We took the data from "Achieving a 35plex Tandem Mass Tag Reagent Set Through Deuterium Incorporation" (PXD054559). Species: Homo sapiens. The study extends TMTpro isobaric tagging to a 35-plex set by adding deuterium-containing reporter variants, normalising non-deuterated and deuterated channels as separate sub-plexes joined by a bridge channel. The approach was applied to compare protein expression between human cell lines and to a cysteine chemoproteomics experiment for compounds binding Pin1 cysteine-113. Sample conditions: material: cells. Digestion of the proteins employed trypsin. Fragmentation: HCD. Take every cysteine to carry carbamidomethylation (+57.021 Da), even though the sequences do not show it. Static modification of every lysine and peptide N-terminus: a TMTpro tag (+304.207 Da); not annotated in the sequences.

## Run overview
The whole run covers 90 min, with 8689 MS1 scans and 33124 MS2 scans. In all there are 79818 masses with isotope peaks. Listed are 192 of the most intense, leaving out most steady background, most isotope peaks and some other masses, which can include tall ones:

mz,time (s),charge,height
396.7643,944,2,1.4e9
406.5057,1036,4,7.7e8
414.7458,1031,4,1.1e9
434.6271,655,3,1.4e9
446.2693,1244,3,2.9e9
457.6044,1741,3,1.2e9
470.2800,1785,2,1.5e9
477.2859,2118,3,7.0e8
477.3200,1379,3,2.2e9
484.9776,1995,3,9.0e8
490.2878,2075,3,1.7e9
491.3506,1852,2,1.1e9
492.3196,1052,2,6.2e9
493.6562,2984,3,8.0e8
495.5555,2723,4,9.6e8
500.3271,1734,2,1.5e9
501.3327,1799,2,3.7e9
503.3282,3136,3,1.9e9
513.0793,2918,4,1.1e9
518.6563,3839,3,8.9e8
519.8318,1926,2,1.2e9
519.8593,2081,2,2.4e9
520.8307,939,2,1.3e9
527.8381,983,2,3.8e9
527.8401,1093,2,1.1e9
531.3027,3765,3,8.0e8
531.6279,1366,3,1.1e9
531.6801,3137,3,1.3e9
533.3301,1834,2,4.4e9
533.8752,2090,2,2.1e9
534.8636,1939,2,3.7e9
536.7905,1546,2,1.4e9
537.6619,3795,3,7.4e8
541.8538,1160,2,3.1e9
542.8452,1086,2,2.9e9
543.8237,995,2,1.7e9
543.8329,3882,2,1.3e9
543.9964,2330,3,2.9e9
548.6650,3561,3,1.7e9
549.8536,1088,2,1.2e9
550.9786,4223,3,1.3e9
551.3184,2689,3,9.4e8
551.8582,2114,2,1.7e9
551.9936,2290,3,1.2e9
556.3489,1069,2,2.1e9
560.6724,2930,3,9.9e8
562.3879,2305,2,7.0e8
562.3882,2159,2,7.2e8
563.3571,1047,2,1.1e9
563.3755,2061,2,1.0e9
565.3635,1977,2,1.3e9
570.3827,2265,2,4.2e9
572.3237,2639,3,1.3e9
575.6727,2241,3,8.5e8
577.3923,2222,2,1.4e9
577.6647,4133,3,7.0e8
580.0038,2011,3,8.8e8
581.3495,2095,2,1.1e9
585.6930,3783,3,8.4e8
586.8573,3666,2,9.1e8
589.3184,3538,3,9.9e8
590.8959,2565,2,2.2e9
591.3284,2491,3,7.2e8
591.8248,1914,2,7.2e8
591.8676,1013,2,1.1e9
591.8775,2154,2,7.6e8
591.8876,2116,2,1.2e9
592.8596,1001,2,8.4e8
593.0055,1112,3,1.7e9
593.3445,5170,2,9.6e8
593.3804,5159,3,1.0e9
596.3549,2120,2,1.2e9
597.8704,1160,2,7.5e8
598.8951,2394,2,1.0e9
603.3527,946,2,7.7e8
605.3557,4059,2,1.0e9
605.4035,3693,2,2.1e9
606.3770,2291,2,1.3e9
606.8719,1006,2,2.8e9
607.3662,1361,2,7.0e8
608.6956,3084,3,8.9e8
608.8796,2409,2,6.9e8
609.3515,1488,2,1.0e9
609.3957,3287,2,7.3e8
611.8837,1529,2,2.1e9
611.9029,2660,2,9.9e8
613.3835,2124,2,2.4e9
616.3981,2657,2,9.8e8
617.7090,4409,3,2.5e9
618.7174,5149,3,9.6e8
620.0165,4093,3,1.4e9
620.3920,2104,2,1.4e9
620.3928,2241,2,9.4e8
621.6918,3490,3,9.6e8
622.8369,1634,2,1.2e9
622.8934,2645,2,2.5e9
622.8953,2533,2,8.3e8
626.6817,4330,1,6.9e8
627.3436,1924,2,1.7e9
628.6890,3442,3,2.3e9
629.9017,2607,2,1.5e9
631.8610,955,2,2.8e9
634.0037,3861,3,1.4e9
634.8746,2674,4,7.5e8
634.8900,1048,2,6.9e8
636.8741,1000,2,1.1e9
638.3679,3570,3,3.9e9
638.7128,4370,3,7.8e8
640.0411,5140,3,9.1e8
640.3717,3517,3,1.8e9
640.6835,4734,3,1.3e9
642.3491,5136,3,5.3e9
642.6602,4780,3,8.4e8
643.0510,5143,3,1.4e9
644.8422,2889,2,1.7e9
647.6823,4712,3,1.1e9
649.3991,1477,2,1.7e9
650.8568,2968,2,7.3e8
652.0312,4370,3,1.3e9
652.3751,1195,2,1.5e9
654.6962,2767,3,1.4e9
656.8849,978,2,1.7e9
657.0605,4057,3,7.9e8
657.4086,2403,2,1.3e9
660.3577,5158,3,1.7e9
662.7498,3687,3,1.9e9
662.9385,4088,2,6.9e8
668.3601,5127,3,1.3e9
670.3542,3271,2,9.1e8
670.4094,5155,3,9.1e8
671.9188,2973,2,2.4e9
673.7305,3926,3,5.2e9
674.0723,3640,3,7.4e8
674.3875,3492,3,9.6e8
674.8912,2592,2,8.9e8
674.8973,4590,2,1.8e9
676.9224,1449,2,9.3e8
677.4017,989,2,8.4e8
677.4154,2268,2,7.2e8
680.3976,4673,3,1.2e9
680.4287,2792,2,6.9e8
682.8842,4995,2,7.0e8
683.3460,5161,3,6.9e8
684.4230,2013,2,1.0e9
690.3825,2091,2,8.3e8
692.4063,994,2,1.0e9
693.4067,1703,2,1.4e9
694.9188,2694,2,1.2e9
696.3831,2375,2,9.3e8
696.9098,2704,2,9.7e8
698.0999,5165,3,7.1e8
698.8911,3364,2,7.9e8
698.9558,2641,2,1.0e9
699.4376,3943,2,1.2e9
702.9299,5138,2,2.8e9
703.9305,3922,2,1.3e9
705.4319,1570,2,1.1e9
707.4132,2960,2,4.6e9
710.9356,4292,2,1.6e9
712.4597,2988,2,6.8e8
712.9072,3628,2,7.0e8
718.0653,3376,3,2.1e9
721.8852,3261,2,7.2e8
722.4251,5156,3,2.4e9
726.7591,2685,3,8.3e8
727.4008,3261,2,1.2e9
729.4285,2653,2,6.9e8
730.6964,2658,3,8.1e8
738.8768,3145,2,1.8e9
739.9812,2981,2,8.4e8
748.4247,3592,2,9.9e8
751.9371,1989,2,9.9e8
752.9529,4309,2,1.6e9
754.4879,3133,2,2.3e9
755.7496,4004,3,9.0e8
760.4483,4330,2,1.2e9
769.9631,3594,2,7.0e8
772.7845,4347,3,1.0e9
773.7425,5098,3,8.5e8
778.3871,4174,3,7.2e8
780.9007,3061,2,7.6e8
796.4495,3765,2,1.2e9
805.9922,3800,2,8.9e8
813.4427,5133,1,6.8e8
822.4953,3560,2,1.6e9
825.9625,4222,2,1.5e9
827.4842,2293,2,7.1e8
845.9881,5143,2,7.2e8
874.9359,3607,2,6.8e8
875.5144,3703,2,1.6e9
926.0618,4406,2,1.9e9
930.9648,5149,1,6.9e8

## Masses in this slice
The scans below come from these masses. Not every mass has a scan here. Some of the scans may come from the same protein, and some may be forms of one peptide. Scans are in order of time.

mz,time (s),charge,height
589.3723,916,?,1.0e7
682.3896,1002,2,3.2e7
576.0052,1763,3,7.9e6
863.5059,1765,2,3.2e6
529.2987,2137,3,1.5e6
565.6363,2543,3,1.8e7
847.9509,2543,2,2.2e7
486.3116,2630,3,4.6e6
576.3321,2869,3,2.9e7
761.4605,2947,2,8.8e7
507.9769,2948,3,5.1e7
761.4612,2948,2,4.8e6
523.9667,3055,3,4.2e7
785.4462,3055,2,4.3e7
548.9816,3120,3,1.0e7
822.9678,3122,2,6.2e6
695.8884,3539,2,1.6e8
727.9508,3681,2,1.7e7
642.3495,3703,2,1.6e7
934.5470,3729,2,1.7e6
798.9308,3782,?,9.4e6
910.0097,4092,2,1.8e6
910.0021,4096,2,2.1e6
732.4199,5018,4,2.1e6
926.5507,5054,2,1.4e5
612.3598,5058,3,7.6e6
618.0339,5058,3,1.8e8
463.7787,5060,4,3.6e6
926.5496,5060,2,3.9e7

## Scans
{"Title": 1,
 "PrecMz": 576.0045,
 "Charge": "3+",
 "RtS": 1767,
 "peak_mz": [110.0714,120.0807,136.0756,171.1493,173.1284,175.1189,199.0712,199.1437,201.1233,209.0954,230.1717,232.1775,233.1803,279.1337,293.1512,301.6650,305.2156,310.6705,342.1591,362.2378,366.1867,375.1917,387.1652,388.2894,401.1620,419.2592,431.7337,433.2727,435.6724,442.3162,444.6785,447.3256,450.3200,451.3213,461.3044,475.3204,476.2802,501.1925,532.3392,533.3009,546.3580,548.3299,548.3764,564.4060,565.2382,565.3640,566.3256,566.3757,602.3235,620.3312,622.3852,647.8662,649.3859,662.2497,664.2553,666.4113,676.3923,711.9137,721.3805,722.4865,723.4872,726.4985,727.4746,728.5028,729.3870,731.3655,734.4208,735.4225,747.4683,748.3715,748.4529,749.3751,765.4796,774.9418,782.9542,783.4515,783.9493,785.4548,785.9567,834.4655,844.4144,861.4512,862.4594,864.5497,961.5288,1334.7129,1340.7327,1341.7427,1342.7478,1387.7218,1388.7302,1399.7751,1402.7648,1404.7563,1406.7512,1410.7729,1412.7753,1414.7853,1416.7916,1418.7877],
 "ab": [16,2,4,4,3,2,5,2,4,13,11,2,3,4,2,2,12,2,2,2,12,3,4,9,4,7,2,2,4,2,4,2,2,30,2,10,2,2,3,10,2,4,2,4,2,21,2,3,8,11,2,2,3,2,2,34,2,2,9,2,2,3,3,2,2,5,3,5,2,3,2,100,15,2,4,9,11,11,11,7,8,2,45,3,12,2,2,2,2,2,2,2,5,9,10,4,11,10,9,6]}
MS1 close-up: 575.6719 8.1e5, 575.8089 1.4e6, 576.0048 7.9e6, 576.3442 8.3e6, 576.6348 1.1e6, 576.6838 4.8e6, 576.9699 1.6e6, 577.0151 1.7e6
Suggested sequence: NGGSEIVVTNK
Reliability: 99%
Other candidates: none
From: Isoform 4 of E3 ubiquitin-protein ligase NEDD4 (NEDD4, P46934-4) (or a close relative)
Marked peaks: y1 at 451.3213 | y2 at 565.3640 | y3 at 666.4113 | y4 at 765.4796 | y5 at 864.5497 | b1 at 419.2592 | b2 at 476.2802 | b3 at 533.3009 | b4 at 620.3312 | b5 at 749.3751 | b6 at 862.4594 | b7 at 961.5288 | y3-NH3 at 649.3859 | y4-H2O at 747.4683 | y4-NH3 at 748.4529 | b4-H2O at 602.3235 | b5-H2O at 731.3655 | a5 at 721.3805 | a6 at 834.4655 | internal-VV-CO at 171.1493 | internal-VT-CO at 173.1284 | internal-VV at 199.1437 | internal-VT at 201.1233 | whole tag at 305.2156

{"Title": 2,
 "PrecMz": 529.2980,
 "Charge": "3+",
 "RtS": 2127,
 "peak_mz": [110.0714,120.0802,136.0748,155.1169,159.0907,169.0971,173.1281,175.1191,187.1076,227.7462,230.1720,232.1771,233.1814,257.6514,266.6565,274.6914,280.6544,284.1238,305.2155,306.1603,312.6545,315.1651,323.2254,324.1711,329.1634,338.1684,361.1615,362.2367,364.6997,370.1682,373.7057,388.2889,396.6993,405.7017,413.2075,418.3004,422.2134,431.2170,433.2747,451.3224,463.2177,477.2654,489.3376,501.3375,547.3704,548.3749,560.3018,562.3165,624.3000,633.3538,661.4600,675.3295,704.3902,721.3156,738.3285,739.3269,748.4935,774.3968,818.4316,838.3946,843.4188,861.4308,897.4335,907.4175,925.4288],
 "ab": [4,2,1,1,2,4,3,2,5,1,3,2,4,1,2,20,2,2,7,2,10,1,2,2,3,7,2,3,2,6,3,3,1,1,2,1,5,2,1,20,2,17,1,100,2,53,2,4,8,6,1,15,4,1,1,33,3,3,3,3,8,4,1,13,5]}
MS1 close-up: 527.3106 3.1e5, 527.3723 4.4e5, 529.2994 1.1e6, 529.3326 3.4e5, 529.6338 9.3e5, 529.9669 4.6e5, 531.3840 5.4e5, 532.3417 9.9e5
Suggested sequence: GDM[+15.9949]DVSLPK
Reliability: 99%
Other candidates: none
From: Neuroblast differentiation-associated protein AHNAK (AHNAK, Q09666)
Marked peaks: y1 at 451.3224 | y2 at 548.3749 | y2++ at 274.6914 | y3 at 661.4600 | y4 at 748.4935 | b1 at 362.2367 | b2 at 477.2654 | b3 at 624.3000 | b4 at 739.3269 | b5 at 838.3946 | b6 at 925.4288 | b3-CH4SO at 560.3018 | b4-CH4SO at 675.3295 | b4-H2O at 721.3156 | b5-CH4SO at 774.3968 | b6-CH4SO at 861.4308 | b6-H2O at 907.4175 | a6 at 897.4335 | internal-VS-H2O at 169.0971 | internal-VS at 187.1076 | whole tag at 305.2155

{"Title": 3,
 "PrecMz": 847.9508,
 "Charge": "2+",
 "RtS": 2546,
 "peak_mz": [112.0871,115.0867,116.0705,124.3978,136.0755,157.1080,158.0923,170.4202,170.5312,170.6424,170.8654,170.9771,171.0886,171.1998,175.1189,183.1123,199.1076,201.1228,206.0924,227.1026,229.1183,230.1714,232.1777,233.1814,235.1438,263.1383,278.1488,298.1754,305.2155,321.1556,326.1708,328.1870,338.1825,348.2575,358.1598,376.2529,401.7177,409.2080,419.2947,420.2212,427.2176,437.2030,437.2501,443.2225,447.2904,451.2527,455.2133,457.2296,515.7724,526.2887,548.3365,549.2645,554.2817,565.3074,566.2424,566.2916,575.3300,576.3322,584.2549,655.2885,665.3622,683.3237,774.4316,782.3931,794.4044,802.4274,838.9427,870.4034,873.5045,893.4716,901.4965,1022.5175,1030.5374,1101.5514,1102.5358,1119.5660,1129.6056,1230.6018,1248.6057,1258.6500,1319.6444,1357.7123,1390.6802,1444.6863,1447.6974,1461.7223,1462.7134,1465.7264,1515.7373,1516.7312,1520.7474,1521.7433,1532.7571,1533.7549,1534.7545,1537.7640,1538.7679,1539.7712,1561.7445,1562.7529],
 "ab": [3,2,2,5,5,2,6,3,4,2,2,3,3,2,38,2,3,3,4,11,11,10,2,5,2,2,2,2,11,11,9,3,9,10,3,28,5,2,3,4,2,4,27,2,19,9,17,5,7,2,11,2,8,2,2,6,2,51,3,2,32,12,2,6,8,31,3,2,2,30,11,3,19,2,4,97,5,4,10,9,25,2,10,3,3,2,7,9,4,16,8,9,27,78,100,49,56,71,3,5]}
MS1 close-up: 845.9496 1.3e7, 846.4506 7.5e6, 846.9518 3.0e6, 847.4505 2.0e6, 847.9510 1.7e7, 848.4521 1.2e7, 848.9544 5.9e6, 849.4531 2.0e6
Suggested sequence: AAEPEVEVEVYR
Reliability: 99%
Other candidates: none
From: Uncharacterized protein KIAA0930 (KIAA0930, Q6ICG6)
Marked peaks: y1 at 175.1189 | y2 at 338.1825 | y3 at 437.2501 | y4 at 566.2916 | y5 at 665.3622 | y6 at 794.4044 | y7 at 893.4716 | y8 at 1022.5175 | y9 at 1119.5660 | y10 at 1248.6057 | y11 at 1319.6444 | b1 at 376.2529 | b2 at 447.2904 | b3 at 576.3322 | b5 at 802.4274 | b6 at 901.4965 | b7 at 1030.5374 | b8 at 1129.6056 | b9 at 1258.6500 | b10 at 1357.7123 | y1-H2O at 157.1080 | y1-NH3 at 158.0923 | y2-NH3 at 321.1556 | y3-NH3 at 420.2212 | y4-NH3 at 549.2645 | y9-H2O at 1101.5514 | y9-NH3 at 1102.5358 | y10-H2O at 1230.6018 | a1 at 348.2575 | a2 at 419.2947 | a3 at 548.3365 | a5 at 774.4316 | a6 at 873.5045 | prec-H2O++ at 838.9427 | internal-EP-CO at 199.1076 | internal-EV-CO at 201.1228 | internal-EP at 227.1026 | internal-EV at 229.1183 | internal-VY-CO at 235.1438 | internal-VY at 263.1383 | internal-PEV at 326.1708 | internal-VEV at 328.1870 | internal-EVE at 358.1598 | internal-EPEV at 455.2133 | internal-EVEV at 457.2296 | internal-PEVEV at 554.2817 | internal-PEVEVE at 683.3237 | imm(R-NH3) at 112.0871 | imm(Y) at 136.0755 | whole tag at 305.2155

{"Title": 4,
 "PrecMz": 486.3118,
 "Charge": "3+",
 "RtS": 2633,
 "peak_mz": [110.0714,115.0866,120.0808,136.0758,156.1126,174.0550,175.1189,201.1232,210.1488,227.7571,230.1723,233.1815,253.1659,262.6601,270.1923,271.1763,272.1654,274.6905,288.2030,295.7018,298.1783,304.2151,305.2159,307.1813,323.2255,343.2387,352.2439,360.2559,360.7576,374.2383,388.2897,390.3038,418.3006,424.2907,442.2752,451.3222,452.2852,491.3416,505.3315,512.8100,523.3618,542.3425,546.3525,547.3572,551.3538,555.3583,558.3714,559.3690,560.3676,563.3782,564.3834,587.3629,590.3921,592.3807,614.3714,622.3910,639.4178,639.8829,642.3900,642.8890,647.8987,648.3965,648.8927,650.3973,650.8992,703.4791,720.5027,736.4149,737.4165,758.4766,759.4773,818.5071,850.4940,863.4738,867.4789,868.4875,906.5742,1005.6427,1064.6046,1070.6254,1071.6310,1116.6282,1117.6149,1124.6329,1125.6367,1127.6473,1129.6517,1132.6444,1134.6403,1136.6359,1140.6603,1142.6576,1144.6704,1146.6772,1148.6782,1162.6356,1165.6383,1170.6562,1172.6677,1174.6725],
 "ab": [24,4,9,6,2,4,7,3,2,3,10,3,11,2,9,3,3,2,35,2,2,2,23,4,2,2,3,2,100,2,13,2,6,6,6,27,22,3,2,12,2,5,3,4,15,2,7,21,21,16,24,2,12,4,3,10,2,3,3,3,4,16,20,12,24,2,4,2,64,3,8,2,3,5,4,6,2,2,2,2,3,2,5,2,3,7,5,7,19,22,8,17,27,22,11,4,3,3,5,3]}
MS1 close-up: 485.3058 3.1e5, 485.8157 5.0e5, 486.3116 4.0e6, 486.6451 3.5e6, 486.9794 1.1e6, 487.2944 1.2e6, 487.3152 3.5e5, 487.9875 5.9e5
Suggested sequence: FVADLRK
Reliability: 98%
Other candidates: none
From: Phosphomannomutase 2 (PMM2, O15305)
Marked peaks: y1 at 451.3222 | y2++ at 304.2151 | y3 at 720.5027 | y3++ at 360.7576 | y5 at 906.5742 | y6 at 1005.6427 | b1 at 452.2852 | b2 at 551.3538 | b3 at 622.3910 | b4 at 737.4165 | y2-NH3 at 590.3921 | y2-NH3++ at 295.7018 | y3-NH3 at 703.4791 | y3-NH3++ at 352.2439 | y4-NH3 at 818.5071 | a1 at 424.2907 | a2 at 523.3618 | imm(F) at 120.0808 | whole tag at 305.2159

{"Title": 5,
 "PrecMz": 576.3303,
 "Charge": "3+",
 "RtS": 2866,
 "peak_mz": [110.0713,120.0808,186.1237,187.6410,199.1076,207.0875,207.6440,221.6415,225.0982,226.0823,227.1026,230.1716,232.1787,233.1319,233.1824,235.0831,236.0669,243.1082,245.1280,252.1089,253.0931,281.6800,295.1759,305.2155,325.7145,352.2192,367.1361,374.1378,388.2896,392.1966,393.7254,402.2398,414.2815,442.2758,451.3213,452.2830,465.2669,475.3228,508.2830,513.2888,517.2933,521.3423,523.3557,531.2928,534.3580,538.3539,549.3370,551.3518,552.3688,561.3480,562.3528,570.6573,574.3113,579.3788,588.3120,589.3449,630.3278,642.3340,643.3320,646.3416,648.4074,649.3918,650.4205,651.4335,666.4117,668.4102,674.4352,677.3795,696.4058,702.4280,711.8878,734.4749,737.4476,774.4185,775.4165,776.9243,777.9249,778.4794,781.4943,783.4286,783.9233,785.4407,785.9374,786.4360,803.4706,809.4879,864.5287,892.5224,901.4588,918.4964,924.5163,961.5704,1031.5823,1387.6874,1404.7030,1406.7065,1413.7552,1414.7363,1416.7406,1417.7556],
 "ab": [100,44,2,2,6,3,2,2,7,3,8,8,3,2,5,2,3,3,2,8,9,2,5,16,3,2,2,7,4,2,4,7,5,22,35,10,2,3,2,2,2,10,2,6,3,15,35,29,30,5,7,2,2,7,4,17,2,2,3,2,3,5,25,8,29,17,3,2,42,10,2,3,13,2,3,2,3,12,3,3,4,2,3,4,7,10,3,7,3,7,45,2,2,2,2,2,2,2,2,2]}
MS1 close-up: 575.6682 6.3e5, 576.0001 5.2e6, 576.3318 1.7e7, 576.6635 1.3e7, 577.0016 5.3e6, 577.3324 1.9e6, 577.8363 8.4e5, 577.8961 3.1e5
Suggested sequence: PFFIDHNTK
Reliability: 99%
Other candidates: none
From: Isoform 4 of E3 ubiquitin-protein ligase NEDD4 (NEDD4, P46934-4) (or a close relative)
Marked peaks: y1 at 451.3213 | y2 at 552.3688 | y3 at 666.4117 | y4 at 803.4706 | y4++ at 402.2398 | y5 at 918.4964 | y6 at 1031.5823 | b2 at 549.3370 | b3 at 696.4058 | b4 at 809.4879 | b5 at 924.5163 | b6++ at 531.2928 | b7++ at 588.3120 | y2-H2O at 534.3580 | y3-H2O at 648.4074 | y3-NH3 at 649.3918 | y4-NH3++ at 393.7254 | b8-NH3++ at 630.3278 | a2 at 521.3423 | a3 at 668.4102 | a4 at 781.4943 | prec-NH3+++ at 570.6573 | internal-DH-CO at 225.0982 | internal-HN at 252.1089 | internal-DH at 253.0931 | internal-DHN at 367.1361 | imm(H) at 110.0713 | imm(F) at 120.0808 | whole tag at 305.2155

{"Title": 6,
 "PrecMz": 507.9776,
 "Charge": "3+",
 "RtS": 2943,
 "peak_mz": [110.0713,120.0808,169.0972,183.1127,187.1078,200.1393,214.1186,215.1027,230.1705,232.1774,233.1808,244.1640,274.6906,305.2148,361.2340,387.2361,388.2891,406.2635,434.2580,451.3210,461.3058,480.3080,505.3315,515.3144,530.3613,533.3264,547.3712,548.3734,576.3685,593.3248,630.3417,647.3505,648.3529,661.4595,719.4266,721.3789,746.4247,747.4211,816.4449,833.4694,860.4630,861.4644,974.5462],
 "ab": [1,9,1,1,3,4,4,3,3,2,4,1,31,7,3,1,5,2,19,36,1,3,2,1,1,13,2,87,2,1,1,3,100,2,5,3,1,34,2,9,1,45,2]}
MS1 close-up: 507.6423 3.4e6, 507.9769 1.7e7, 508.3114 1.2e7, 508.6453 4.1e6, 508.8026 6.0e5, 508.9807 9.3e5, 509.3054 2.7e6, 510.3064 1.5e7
Suggested sequence: EVDVNLPK
Reliability: 99%
Other candidates: none
From: Neuroblast differentiation-associated protein AHNAK (AHNAK, Q09666)
Marked peaks: y1 at 451.3210 | y2 at 548.3734 | y2++ at 274.6906 | y3 at 661.4595 | b1 at 434.2580 | b2 at 533.3264 | b3 at 648.3529 | b4 at 747.4211 | b5 at 861.4644 | b6 at 974.5462 | y2-H2O at 530.3613 | b2-H2O at 515.3144 | b3-H2O at 630.3417 | a1 at 406.2635 | a2 at 505.3315 | a4 at 719.4266 | a5 at 833.4694 | internal-VD-CO at 187.1078 | internal-VN at 214.1186 | internal-VD at 215.1027 | whole tag at 305.2148

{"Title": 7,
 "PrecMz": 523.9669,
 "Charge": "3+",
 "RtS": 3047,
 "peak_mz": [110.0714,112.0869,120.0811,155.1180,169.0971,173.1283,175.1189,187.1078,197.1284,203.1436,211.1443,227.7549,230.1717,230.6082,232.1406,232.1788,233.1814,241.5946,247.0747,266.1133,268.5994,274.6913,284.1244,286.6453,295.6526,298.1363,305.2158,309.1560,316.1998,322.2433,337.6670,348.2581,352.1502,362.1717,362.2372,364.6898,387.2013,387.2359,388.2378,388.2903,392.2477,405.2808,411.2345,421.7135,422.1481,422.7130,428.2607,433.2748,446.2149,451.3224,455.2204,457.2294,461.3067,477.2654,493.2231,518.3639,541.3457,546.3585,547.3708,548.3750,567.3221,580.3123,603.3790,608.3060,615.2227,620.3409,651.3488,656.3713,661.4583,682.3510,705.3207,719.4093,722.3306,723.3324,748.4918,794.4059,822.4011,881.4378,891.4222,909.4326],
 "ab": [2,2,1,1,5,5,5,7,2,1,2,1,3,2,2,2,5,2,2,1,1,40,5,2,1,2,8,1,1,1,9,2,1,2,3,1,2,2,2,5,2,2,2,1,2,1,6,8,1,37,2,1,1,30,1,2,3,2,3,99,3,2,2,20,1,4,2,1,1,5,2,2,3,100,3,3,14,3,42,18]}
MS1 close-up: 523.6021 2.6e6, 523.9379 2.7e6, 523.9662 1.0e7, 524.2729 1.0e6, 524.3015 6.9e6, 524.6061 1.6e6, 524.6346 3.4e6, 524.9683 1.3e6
Compared with scan 2, the neutral mass is about 15.99 Da lighter. The peaks in common include that scan's b1, b2, y1, y2, y2++, y3 and y4. Shifted by that mass: that scan's b3 to 608.3060, b4 to 723.3324, b5 to 822.4011, b6 to 909.4326.
Suggested sequence: GDMDVSLPK
Reliability: 99%
Other candidates: none
From: Neuroblast differentiation-associated protein AHNAK (AHNAK, Q09666)
Marked peaks: y1 at 451.3224 | y2 at 548.3750 | y2++ at 274.6913 | y3 at 661.4583 | y4 at 748.4918 | b1 at 362.2372 | b2 at 477.2654 | b3 at 608.3060 | b4 at 723.3324 | b5 at 822.4011 | b6 at 909.4326 | b4-H2O at 705.3207 | b6-H2O at 891.4222 | a3 at 580.3123 | a5 at 794.4059 | a6 at 881.4378 | internal-VS-H2O at 169.0971 | internal-VS at 187.1078 | internal-LP at 211.1443 | internal-DM at 247.0747 | whole tag at 305.2158

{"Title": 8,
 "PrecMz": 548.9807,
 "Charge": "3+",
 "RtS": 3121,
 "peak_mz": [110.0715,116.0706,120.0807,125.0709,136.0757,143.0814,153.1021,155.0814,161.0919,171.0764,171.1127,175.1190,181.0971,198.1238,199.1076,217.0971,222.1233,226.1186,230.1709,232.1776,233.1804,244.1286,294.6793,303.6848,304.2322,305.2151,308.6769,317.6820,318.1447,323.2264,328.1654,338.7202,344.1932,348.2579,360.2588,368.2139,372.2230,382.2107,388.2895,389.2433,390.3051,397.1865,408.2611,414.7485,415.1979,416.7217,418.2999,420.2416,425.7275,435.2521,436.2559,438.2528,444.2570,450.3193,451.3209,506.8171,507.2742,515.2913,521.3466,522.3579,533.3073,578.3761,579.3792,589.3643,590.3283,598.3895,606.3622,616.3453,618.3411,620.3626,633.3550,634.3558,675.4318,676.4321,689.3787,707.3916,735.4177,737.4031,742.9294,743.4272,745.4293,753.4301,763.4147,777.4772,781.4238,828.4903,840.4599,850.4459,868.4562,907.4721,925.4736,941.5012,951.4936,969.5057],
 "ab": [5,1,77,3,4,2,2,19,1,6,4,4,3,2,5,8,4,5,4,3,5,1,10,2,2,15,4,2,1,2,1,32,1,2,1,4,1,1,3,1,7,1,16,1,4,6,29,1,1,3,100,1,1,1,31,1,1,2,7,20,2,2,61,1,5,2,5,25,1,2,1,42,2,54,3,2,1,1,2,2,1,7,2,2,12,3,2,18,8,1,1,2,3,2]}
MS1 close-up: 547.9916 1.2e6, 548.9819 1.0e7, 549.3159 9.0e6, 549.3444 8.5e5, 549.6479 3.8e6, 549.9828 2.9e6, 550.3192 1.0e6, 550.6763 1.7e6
Suggested sequence: MPTFSTPGAK
Reliability: 99%
Other candidates: none
From: Neuroblast differentiation-associated protein AHNAK (AHNAK, Q09666)
Marked peaks: y1 at 451.3209 | y2 at 522.3579 | y3 at 579.3792 | y4 at 676.4321 | y4++ at 338.7202 | y5 at 777.4772 | y5++ at 389.2433 | b1 at 436.2559 | b2 at 533.3073 | b3 at 634.3558 | b4 at 781.4238 | b5 at 868.4562 | b6 at 969.5057 | b3-H2O at 616.3453 | b4-H2O at 763.4147 | b5-H2O at 850.4459 | b6-H2O at 951.4936 | a1 at 408.2611 | a3 at 606.3622 | a4 at 753.4301 | a5 at 840.4599 | internal-PG at 155.0814 | internal-PT-CO at 171.1127 | internal-PT-H2O at 181.0971 | internal-PT at 199.1076 | internal-PGA at 226.1186 | imm(F) at 120.0807 | whole tag at 305.2151

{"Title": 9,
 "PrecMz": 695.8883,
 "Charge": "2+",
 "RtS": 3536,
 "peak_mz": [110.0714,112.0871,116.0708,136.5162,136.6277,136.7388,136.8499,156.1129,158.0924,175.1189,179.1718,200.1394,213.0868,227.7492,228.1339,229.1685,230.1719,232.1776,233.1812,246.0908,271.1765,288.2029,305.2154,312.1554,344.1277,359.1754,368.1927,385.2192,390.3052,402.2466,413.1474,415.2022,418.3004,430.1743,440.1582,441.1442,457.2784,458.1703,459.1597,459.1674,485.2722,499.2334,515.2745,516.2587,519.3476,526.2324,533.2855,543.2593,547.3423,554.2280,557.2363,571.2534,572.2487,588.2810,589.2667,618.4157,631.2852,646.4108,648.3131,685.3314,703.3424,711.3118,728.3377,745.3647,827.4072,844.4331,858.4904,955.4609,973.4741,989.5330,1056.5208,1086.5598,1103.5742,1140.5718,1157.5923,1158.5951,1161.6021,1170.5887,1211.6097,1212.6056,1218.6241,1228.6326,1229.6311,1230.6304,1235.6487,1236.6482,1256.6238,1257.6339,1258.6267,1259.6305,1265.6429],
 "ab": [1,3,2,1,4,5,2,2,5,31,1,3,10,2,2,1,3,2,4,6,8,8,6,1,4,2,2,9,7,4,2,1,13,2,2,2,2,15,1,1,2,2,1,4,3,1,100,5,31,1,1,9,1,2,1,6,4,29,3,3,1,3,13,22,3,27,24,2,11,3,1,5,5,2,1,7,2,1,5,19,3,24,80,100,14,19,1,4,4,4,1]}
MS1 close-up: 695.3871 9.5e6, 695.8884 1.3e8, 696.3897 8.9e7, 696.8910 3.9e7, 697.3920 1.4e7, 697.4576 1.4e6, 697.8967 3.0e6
Suggested sequence: LEVPDMNIR
Reliability: 99%
Other candidates: none
From: Neuroblast differentiation-associated protein AHNAK (AHNAK, Q09666)
Marked peaks: y1 at 175.1189 | y2 at 288.2029 | y3 at 402.2466 | y4 at 533.2855 | y5 at 648.3131 | y6 at 745.3647 | y7 at 844.4331 | y8 at 973.4741 | b1 at 418.3004 | b2 at 547.3423 | b3 at 646.4108 | b5 at 858.4904 | b6 at 989.5330 | b7 at 1103.5742 | y1-NH3 at 158.0924 | y2-NH3 at 271.1765 | y3-NH3 at 385.2192 | y4-H2O at 515.2745 | y4-NH3 at 516.2587 | y5-NH3 at 631.2852 | y6-NH3 at 728.3377 | y7-NH3 at 827.4072 | y8-H2O at 955.4609 | a1 at 390.3052 | a2 at 519.3476 | a3 at 618.4157 | internal-NI-CO at 200.1394 | internal-PD at 213.0868 | internal-NI at 228.1339 | internal-MN at 246.0908 | internal-VPD at 312.1554 | internal-PDM at 344.1277 | internal-MNI at 359.1754 | internal-PDMN at 458.1703 | internal-PDMNI at 571.2534 | imm(R-NH3) at 112.0871 | whole tag at 305.2154

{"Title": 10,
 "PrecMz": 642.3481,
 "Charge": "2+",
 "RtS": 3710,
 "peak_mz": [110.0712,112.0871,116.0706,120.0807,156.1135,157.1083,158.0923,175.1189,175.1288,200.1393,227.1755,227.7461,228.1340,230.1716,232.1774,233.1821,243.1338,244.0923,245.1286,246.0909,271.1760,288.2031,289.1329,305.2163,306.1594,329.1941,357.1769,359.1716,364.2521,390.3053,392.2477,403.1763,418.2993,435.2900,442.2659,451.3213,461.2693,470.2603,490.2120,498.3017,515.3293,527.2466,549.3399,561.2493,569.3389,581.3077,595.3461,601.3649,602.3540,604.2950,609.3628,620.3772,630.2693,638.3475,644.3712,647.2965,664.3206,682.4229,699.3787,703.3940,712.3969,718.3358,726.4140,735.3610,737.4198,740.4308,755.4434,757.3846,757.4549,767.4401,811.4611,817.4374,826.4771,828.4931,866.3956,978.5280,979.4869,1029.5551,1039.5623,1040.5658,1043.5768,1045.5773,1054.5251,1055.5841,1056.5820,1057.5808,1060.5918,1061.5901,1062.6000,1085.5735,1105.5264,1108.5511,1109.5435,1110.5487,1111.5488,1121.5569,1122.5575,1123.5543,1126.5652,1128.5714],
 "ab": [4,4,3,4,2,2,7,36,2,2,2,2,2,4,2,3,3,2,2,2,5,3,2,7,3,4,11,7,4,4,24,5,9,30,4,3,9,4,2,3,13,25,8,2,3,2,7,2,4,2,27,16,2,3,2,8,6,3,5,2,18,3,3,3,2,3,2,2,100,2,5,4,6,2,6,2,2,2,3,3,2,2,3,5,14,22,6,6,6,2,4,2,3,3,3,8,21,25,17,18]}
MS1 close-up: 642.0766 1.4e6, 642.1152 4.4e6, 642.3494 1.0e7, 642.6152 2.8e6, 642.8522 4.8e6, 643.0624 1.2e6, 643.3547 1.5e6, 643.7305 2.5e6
Suggested sequence: LMAPFNMR
Reliability: 99%
Other candidates: none
From: Splicing factor YJU2 (YJU2, Q9BW85)
Marked peaks: y1 at 175.1189 | y2 at 306.1594 | y5 at 664.3206 | y6 at 735.3610 | y7 at 866.3956 | b1 at 418.2993 | b2 at 549.3399 | b3 at 620.3772 | b6 at 978.5280 | y1-H2O at 157.1083 | y1-NH3 at 158.0923 | y2-NH3 at 289.1329 | y3-NH3 at 403.1763 | y5-NH3 at 647.2965 | y6-NH3 at 718.3358 | a1 at 390.3053 | imm(R-NH3) at 112.0871 | imm(F) at 120.0807 | whole tag at 305.2163

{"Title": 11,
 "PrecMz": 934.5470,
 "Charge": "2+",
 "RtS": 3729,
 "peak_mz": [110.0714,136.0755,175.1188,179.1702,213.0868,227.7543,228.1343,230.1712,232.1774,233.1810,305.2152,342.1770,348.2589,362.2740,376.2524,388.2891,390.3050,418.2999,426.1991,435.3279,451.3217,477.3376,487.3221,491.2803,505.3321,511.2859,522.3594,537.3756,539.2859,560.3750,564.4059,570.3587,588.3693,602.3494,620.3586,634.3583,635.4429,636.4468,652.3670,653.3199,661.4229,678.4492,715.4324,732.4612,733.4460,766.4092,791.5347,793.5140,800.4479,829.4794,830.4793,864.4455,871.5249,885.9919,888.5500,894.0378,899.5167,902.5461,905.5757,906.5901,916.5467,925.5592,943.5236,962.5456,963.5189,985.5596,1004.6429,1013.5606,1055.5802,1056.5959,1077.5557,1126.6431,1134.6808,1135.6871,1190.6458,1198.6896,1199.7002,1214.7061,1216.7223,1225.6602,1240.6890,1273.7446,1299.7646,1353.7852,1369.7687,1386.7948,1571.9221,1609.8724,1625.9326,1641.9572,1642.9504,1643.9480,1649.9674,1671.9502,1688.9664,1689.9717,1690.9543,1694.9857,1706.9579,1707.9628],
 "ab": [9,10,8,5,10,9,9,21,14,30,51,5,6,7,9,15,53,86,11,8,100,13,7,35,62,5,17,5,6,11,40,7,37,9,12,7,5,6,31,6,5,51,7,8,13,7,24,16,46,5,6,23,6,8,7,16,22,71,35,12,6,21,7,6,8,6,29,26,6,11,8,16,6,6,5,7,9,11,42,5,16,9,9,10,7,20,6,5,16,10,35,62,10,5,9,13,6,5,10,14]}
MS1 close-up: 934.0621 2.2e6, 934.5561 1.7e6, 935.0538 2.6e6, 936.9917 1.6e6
Suggested sequence: ISM[+15.9949]PDVNLNLK
Reliability: 99%
Other candidates: none
From: Neuroblast differentiation-associated protein AHNAK (AHNAK, Q09666)
Marked peaks: y1 at 451.3217 | y2 at 564.4059 | y3 at 678.4492 | y4 at 791.5347 | y5 at 905.5757 | y6 at 1004.6429 | y8 at 1216.7223 | b1 at 418.2999 | b2 at 505.3321 | b3 at 652.3670 | b5 at 864.4455 | b6 at 963.5189 | b7 at 1077.5557 | b8 at 1190.6458 | y3-NH3 at 661.4229 | y5-NH3 at 888.5500 | y8-NH3 at 1199.7002 | y9-CH4SO at 1299.7646 | y10-CH4SO at 1386.7948 | b2-H2O at 487.3221 | b3-CH4SO at 588.3693 | b3-H2O at 634.3583 | b5-CH4SO at 800.4479 | b6-CH4SO at 899.5167 | b7-CH4SO at 1013.5606 | b8-CH4SO at 1126.6431 | b9-CH4SO at 1240.6890 | a1 at 390.3050 | a2 at 477.3376 | prec-CH4SO++ at 902.5461 | internal-NLN at 342.1770 | internal-PDVN at 426.1991 | internal-PDVNL at 539.2859 | whole tag at 305.2152

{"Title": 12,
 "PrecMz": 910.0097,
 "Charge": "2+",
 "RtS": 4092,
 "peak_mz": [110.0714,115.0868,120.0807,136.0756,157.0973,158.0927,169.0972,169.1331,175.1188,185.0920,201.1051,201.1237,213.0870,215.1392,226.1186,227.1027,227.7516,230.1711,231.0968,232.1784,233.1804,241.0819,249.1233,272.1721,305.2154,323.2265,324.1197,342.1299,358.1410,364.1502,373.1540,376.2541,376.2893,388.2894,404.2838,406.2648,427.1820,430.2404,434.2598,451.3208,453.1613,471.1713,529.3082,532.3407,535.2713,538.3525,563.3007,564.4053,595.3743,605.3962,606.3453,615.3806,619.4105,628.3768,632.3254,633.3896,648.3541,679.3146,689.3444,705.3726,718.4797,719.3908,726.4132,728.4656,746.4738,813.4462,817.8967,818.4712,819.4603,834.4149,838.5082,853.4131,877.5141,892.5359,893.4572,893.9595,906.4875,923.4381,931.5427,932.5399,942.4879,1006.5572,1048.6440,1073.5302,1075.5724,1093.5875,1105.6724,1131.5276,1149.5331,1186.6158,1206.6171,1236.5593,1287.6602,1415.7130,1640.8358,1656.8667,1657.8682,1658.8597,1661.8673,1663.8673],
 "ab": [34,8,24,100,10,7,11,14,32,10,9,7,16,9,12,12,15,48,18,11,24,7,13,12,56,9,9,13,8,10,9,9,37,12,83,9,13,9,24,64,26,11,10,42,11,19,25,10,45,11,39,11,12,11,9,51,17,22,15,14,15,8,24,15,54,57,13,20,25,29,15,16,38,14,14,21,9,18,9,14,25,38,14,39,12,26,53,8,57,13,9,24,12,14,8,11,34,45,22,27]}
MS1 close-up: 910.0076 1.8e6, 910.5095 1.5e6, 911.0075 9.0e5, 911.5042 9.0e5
Suggested sequence: VQTIMESMGSK
Reliability: 90%
Other candidates: none
From: ATPase PAAT (PAAT, Q9H8K7)
Marked peaks: y1 at 451.3208 | y2 at 538.3525 | y3 at 595.3743 | y4 at 726.4132 | y5 at 813.4462 | y6 at 942.4879 | y7 at 1073.5302 | y8 at 1186.6158 | y9 at 1287.6602 | y10 at 1415.7130 | b1 at 404.2838 | b2 at 532.3407 | b3 at 633.3896 | b4 at 746.4738 | b5 at 877.5141 | b6 at 1006.5572 | b7 at 1093.5875 | b3-H2O at 615.3806 | b4-H2O at 728.4656 | b7-H2O at 1075.5724 | b8-H2O at 1206.6171 | a1 at 376.2893 | a3 at 605.3962 | a4 at 718.4797 | whole tag at 305.2154

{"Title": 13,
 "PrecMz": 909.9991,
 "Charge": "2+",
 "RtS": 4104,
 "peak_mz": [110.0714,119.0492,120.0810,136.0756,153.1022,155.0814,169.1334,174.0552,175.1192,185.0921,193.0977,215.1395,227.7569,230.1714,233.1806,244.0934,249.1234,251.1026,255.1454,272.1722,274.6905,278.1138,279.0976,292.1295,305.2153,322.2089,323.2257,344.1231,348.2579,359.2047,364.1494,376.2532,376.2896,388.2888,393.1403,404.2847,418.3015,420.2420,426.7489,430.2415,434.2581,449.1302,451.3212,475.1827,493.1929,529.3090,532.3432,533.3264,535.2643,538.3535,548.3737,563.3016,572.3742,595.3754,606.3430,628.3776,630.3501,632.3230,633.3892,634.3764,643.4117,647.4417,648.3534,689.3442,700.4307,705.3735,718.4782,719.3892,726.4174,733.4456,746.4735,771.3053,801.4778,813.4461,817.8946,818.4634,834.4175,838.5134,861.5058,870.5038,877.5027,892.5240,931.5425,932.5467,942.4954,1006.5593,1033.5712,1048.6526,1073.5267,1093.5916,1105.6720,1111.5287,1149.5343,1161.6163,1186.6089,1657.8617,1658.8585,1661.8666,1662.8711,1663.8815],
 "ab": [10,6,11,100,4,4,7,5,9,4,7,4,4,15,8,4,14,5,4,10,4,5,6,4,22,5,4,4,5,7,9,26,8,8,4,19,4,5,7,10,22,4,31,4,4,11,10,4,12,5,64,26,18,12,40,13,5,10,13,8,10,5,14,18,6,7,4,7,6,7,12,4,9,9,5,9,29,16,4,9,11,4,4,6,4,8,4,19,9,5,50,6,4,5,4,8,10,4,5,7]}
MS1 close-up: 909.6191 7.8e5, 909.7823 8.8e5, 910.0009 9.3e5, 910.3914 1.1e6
The same precursor as scan 12 and at about the same time. The peaks in common include that scan's y1, y2, y3, y4, y5, y6, y7 and y8.
Suggested sequence: VQTIMESMGSK
Reliability: 99%
Other candidates: none
From: ATPase PAAT (PAAT, Q9H8K7)
Marked peaks: y1 at 451.3212 | y2 at 538.3535 | y3 at 595.3754 | y4 at 726.4174 | y5 at 813.4461 | y6 at 942.4954 | y7 at 1073.5267 | y8 at 1186.6089 | b1 at 404.2847 | b2 at 532.3432 | b3 at 633.3892 | b4 at 746.4735 | b6 at 1006.5593 | b7 at 1093.5916 | a1 at 376.2896 | a4 at 718.4782 | whole tag at 305.2153

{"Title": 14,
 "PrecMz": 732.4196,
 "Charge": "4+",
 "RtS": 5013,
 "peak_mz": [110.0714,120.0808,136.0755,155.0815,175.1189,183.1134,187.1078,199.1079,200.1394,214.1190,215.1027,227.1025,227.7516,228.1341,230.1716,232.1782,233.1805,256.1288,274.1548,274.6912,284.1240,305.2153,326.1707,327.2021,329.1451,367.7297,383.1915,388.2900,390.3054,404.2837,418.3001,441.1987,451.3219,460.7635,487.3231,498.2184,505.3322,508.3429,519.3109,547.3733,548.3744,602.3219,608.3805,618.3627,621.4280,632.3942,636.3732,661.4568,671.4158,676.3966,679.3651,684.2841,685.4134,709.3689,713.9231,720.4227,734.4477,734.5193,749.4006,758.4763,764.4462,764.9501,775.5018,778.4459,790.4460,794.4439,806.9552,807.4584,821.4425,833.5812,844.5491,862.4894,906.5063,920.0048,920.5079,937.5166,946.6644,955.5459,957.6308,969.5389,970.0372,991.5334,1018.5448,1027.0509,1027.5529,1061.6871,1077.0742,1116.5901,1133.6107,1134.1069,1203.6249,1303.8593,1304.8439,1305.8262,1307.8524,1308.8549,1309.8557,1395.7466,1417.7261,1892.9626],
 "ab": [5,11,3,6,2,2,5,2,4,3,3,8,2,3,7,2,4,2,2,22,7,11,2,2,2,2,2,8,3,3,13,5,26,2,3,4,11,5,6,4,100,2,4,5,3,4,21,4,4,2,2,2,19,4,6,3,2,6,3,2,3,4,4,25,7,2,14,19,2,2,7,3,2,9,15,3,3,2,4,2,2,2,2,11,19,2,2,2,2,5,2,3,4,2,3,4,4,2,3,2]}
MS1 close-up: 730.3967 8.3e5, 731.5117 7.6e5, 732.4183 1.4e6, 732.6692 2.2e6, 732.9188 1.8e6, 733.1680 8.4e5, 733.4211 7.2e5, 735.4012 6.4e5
Relative to scan 6, the neutral mass is about 1404.74 Da heavier. The peaks in common include scan 6's y1, y2, y2++ and y3.
Suggested sequence: ISMPGFKGEGPEVDVNLPK
Reliability: 99%
Other candidates: none
From: Neuroblast differentiation-associated protein AHNAK (AHNAK, Q09666)
Marked peaks: y1 at 451.3219 | y2 at 548.3744 | y2++ at 274.6912 | y3 at 661.4568 | y4 at 775.5018 | b1 at 418.3001 | b2 at 505.3322 | b3 at 636.3732 | b5 at 790.4460 | b6 at 937.5166 | b7++ at 685.4134 | b8++ at 713.9231 | b9++ at 778.4459 | b10++ at 806.9552 | b12++ at 920.0048 | b13++ at 969.5389 | b14++ at 1027.0509 | b16++ at 1133.6107 | y4-NH3 at 758.4763 | b2-H2O at 487.3231 | b3-H2O at 618.3627 | b14-NH3++ at 1018.5448 | a1 at 390.3054 | a3 at 608.3805 | internal-PG at 155.0815 | internal-VD-CO at 187.1078 | internal-PE-CO at 199.1079 | internal-NL-CO at 200.1394 | internal-VN at 214.1190 | internal-VD at 215.1027 | internal-PE at 227.1025 | internal-NL at 228.1341 | internal-EGP at 284.1240 | internal-PEV at 326.1707 | internal-VNL at 327.2021 | internal-DVN at 329.1451 | internal-GPEV at 383.1915 | internal-PEVD at 441.1987 | internal-KGEG at 676.3966 | imm(F) at 120.0808 | whole tag at 305.2153 | b10++ isotope at 807.4584 | b12++ isotope at 920.5079 | b13++ isotope at 970.0372 | b14++ isotope at 1027.5529

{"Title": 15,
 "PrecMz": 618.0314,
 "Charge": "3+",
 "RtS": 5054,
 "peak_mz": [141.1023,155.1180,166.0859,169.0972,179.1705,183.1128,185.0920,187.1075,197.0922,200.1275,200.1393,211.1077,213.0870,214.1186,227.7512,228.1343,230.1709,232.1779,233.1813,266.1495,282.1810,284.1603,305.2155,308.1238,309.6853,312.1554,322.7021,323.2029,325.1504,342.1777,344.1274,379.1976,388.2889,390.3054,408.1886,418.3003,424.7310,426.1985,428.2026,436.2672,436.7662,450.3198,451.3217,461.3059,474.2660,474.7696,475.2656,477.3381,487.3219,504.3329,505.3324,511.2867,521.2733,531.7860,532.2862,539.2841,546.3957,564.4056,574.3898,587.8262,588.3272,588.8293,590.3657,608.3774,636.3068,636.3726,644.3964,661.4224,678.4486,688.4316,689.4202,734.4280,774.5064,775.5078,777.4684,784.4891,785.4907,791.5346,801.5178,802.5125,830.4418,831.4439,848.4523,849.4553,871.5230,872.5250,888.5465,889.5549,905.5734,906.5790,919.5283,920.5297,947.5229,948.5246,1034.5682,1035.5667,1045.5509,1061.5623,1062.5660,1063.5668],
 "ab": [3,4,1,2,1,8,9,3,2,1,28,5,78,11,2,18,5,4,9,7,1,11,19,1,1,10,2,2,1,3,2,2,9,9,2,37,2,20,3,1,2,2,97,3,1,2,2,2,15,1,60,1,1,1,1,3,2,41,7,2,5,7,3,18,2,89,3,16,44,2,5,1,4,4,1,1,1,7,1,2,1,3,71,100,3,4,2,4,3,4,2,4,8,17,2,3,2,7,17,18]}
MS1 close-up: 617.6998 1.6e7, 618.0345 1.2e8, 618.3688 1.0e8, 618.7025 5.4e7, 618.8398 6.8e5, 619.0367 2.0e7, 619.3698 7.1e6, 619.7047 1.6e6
Relative to scan 11, this peptide measures about 16.01 Da lighter. Shared peaks include that scan's b1, b2, y1, y2, y3, y4 and y5. Shifted by that mass: scan 11's b3 to 636.3726, b5 to 848.4523, b6 to 947.5229, b7 to 1061.5623.
Suggested sequence: ISMPDVNLNLK
Reliability: 99%
Other candidates: none
From: Neuroblast differentiation-associated protein AHNAK (AHNAK, Q09666)
Marked peaks: y1 at 451.3217 | y2 at 564.4056 | y3 at 678.4486 | y4 at 791.5346 | y5 at 905.5734 | b1 at 418.3003 | b2 at 505.3324 | b3 at 636.3726 | b5 at 848.4523 | b6 at 947.5229 | b7 at 1061.5623 | y2-H2O at 546.3957 | y3-NH3 at 661.4224 | y4-NH3 at 774.5064 | y5-NH3 at 888.5465 | b2-H2O at 487.3219 | b5-H2O at 830.4418 | a1 at 390.3054 | a2 at 477.3381 | a3 at 608.3774 | a6 at 919.5283 | internal-PD-CO at 185.0920 | internal-NL-CO at 200.1393 | internal-PD at 213.0870 | internal-VN at 214.1186 | internal-NL at 228.1343 | internal-PDV at 312.1554 | internal-NLN at 342.1777 | internal-MPD at 344.1274 | internal-PDVN at 426.1985 | internal-PDVNL at 539.2841 | whole tag at 305.2155

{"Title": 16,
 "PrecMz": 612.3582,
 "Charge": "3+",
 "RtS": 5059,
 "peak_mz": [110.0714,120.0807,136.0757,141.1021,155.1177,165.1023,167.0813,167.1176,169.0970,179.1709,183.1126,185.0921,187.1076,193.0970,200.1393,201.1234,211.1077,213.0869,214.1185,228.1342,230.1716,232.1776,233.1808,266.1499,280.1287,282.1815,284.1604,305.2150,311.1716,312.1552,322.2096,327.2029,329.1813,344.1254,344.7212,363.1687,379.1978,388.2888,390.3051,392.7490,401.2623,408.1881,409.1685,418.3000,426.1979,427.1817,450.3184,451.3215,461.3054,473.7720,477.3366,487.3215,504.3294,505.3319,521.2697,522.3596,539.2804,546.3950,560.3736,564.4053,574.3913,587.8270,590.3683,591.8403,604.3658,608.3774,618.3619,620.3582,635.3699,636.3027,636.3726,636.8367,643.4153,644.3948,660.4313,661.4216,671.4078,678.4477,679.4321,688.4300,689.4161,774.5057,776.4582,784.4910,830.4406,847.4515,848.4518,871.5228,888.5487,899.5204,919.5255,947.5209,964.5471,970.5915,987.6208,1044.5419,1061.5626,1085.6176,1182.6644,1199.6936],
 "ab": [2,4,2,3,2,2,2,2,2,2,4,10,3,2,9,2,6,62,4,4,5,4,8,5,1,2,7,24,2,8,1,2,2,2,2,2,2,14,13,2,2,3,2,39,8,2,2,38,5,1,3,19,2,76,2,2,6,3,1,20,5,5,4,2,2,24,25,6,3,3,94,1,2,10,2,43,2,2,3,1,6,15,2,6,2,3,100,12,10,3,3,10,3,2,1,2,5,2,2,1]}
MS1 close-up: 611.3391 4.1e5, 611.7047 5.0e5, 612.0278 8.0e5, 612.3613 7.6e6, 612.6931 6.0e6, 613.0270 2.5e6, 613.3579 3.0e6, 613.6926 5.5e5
Compared with scan 15, this peptide measures about 17.02 Da lighter. Recurring here: scan 15's b1, b2, b3, b5, b6, b7, y1 and y2. Moved by the same mass: scan 15's y3 to 661.4216, y4 to 774.5057, y5 to 888.5487.
Suggested sequence: ISMPDVNLN[-17.0265]LK
Reliability: 75%
Other candidates: something unlisted 25%
From: Neuroblast differentiation-associated protein AHNAK (AHNAK, Q09666), if the peptide is right
Marked peaks: y1 at 451.3215 | y2 at 564.4053 | y3 at 661.4216 | y4 at 774.5057 | y5 at 888.5487 | y6 at 987.6208 | y8 at 1199.6936 | b1 at 418.3000 | b2 at 505.3319 | b3 at 636.3726 | b5 at 848.4518 | b6 at 947.5209 | b7 at 1061.5626 | y2-H2O at 546.3950 | y3-H2O at 643.4153 | y3-NH3 at 644.3948 | y5-NH3 at 871.5228 | y6-NH3 at 970.5915 | y7-NH3 at 1085.6176 | y8-NH3 at 1182.6644 | y8-NH3++ at 591.8403 | b2-H2O at 487.3215 | b3-H2O at 618.3619 | b5-H2O at 830.4406 | b7-NH3 at 1044.5419 | a1 at 390.3051 | a2 at 477.3366 | a3 at 608.3774 | a6 at 919.5255 | internal-LN[-17.0265]-CO at 183.1126 | internal-PD-CO at 185.0921 | internal-NL-CO at 200.1393 | internal-LN[-17.0265] at 211.1077 | internal-PD at 213.0869 | internal-VN at 214.1185 | internal-NL at 228.1342 | internal-PDV at 312.1552 | internal-VNL at 327.2029 | internal-MPD at 344.1254 | internal-PDVN at 426.1979 | internal-PDVNL at 539.2804 | internal-PDVNLN[-17.0265] at 636.3027 | whole tag at 305.2150

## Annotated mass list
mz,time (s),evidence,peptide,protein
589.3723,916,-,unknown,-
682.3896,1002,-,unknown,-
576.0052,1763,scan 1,NGGSEIVVTNK,NEDD4 (or a close relative)
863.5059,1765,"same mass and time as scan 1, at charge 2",NGGSEIVVTNK,NEDD4 (or a close relative)
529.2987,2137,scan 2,GDM[+15.9949]DVSLPK,AHNAK
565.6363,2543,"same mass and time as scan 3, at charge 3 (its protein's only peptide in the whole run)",AAEPEVEVEVYR,KIAA0930 (rests on one peptide)
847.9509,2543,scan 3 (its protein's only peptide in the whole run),AAEPEVEVEVYR,KIAA0930 (rests on one peptide)
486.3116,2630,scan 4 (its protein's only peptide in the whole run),FVADLRK,PMM2 (rests on one peptide)
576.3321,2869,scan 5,PFFIDHNTK,NEDD4 (or a close relative)
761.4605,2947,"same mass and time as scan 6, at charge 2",EVDVNLPK,AHNAK
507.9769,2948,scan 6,EVDVNLPK,AHNAK
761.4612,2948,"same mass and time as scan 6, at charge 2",EVDVNLPK,AHNAK
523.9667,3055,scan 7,GDMDVSLPK,AHNAK
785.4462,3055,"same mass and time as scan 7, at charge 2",GDMDVSLPK,AHNAK
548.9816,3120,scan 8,MPTFSTPGAK,AHNAK
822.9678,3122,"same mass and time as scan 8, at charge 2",MPTFSTPGAK,AHNAK
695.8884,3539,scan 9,LEVPDMNIR,AHNAK
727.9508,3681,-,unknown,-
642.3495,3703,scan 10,LMAPFNMR,YJU2
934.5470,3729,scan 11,ISM[+15.9949]PDVNLNLK,AHNAK
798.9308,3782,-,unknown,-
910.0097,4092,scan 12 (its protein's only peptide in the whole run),VQTIMESMGSK,PAAT (rests on one peptide)
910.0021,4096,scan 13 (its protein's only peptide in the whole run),VQTIMESMGSK,PAAT (rests on one peptide)
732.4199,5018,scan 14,ISMPGFKGEGPEVDVNLPK,AHNAK
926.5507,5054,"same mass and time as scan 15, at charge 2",ISMPDVNLNLK,AHNAK
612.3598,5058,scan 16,ISMPDVNLN[-17.0265]LK (uncertain),"AHNAK, if the peptide is right"
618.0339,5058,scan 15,ISMPDVNLNLK,AHNAK
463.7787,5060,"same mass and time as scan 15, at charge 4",ISMPDVNLNLK,AHNAK
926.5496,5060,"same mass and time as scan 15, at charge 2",ISMPDVNLNLK,AHNAK

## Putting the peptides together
- Scans 1 and 5: 2 peptides of Isoform 4 of E3 ubiquitin-protein ligase NEDD4 (NEDD4, P46934-4). These scans cover residues 437-445 and 717-727 of its 900 residues. Each could also come from a close relative.
- Scans 2, 6, 7, 8, 9, 11, 14 and 15: 6 peptides of Neuroblast differentiation-associated protein AHNAK (AHNAK, Q09666). These scans cover residues 633-642, 768-775, 2184-2194, 2482-2490, 3107-3115 and 3158-3176 of its 5890 residues. Scan 16 may belong here too.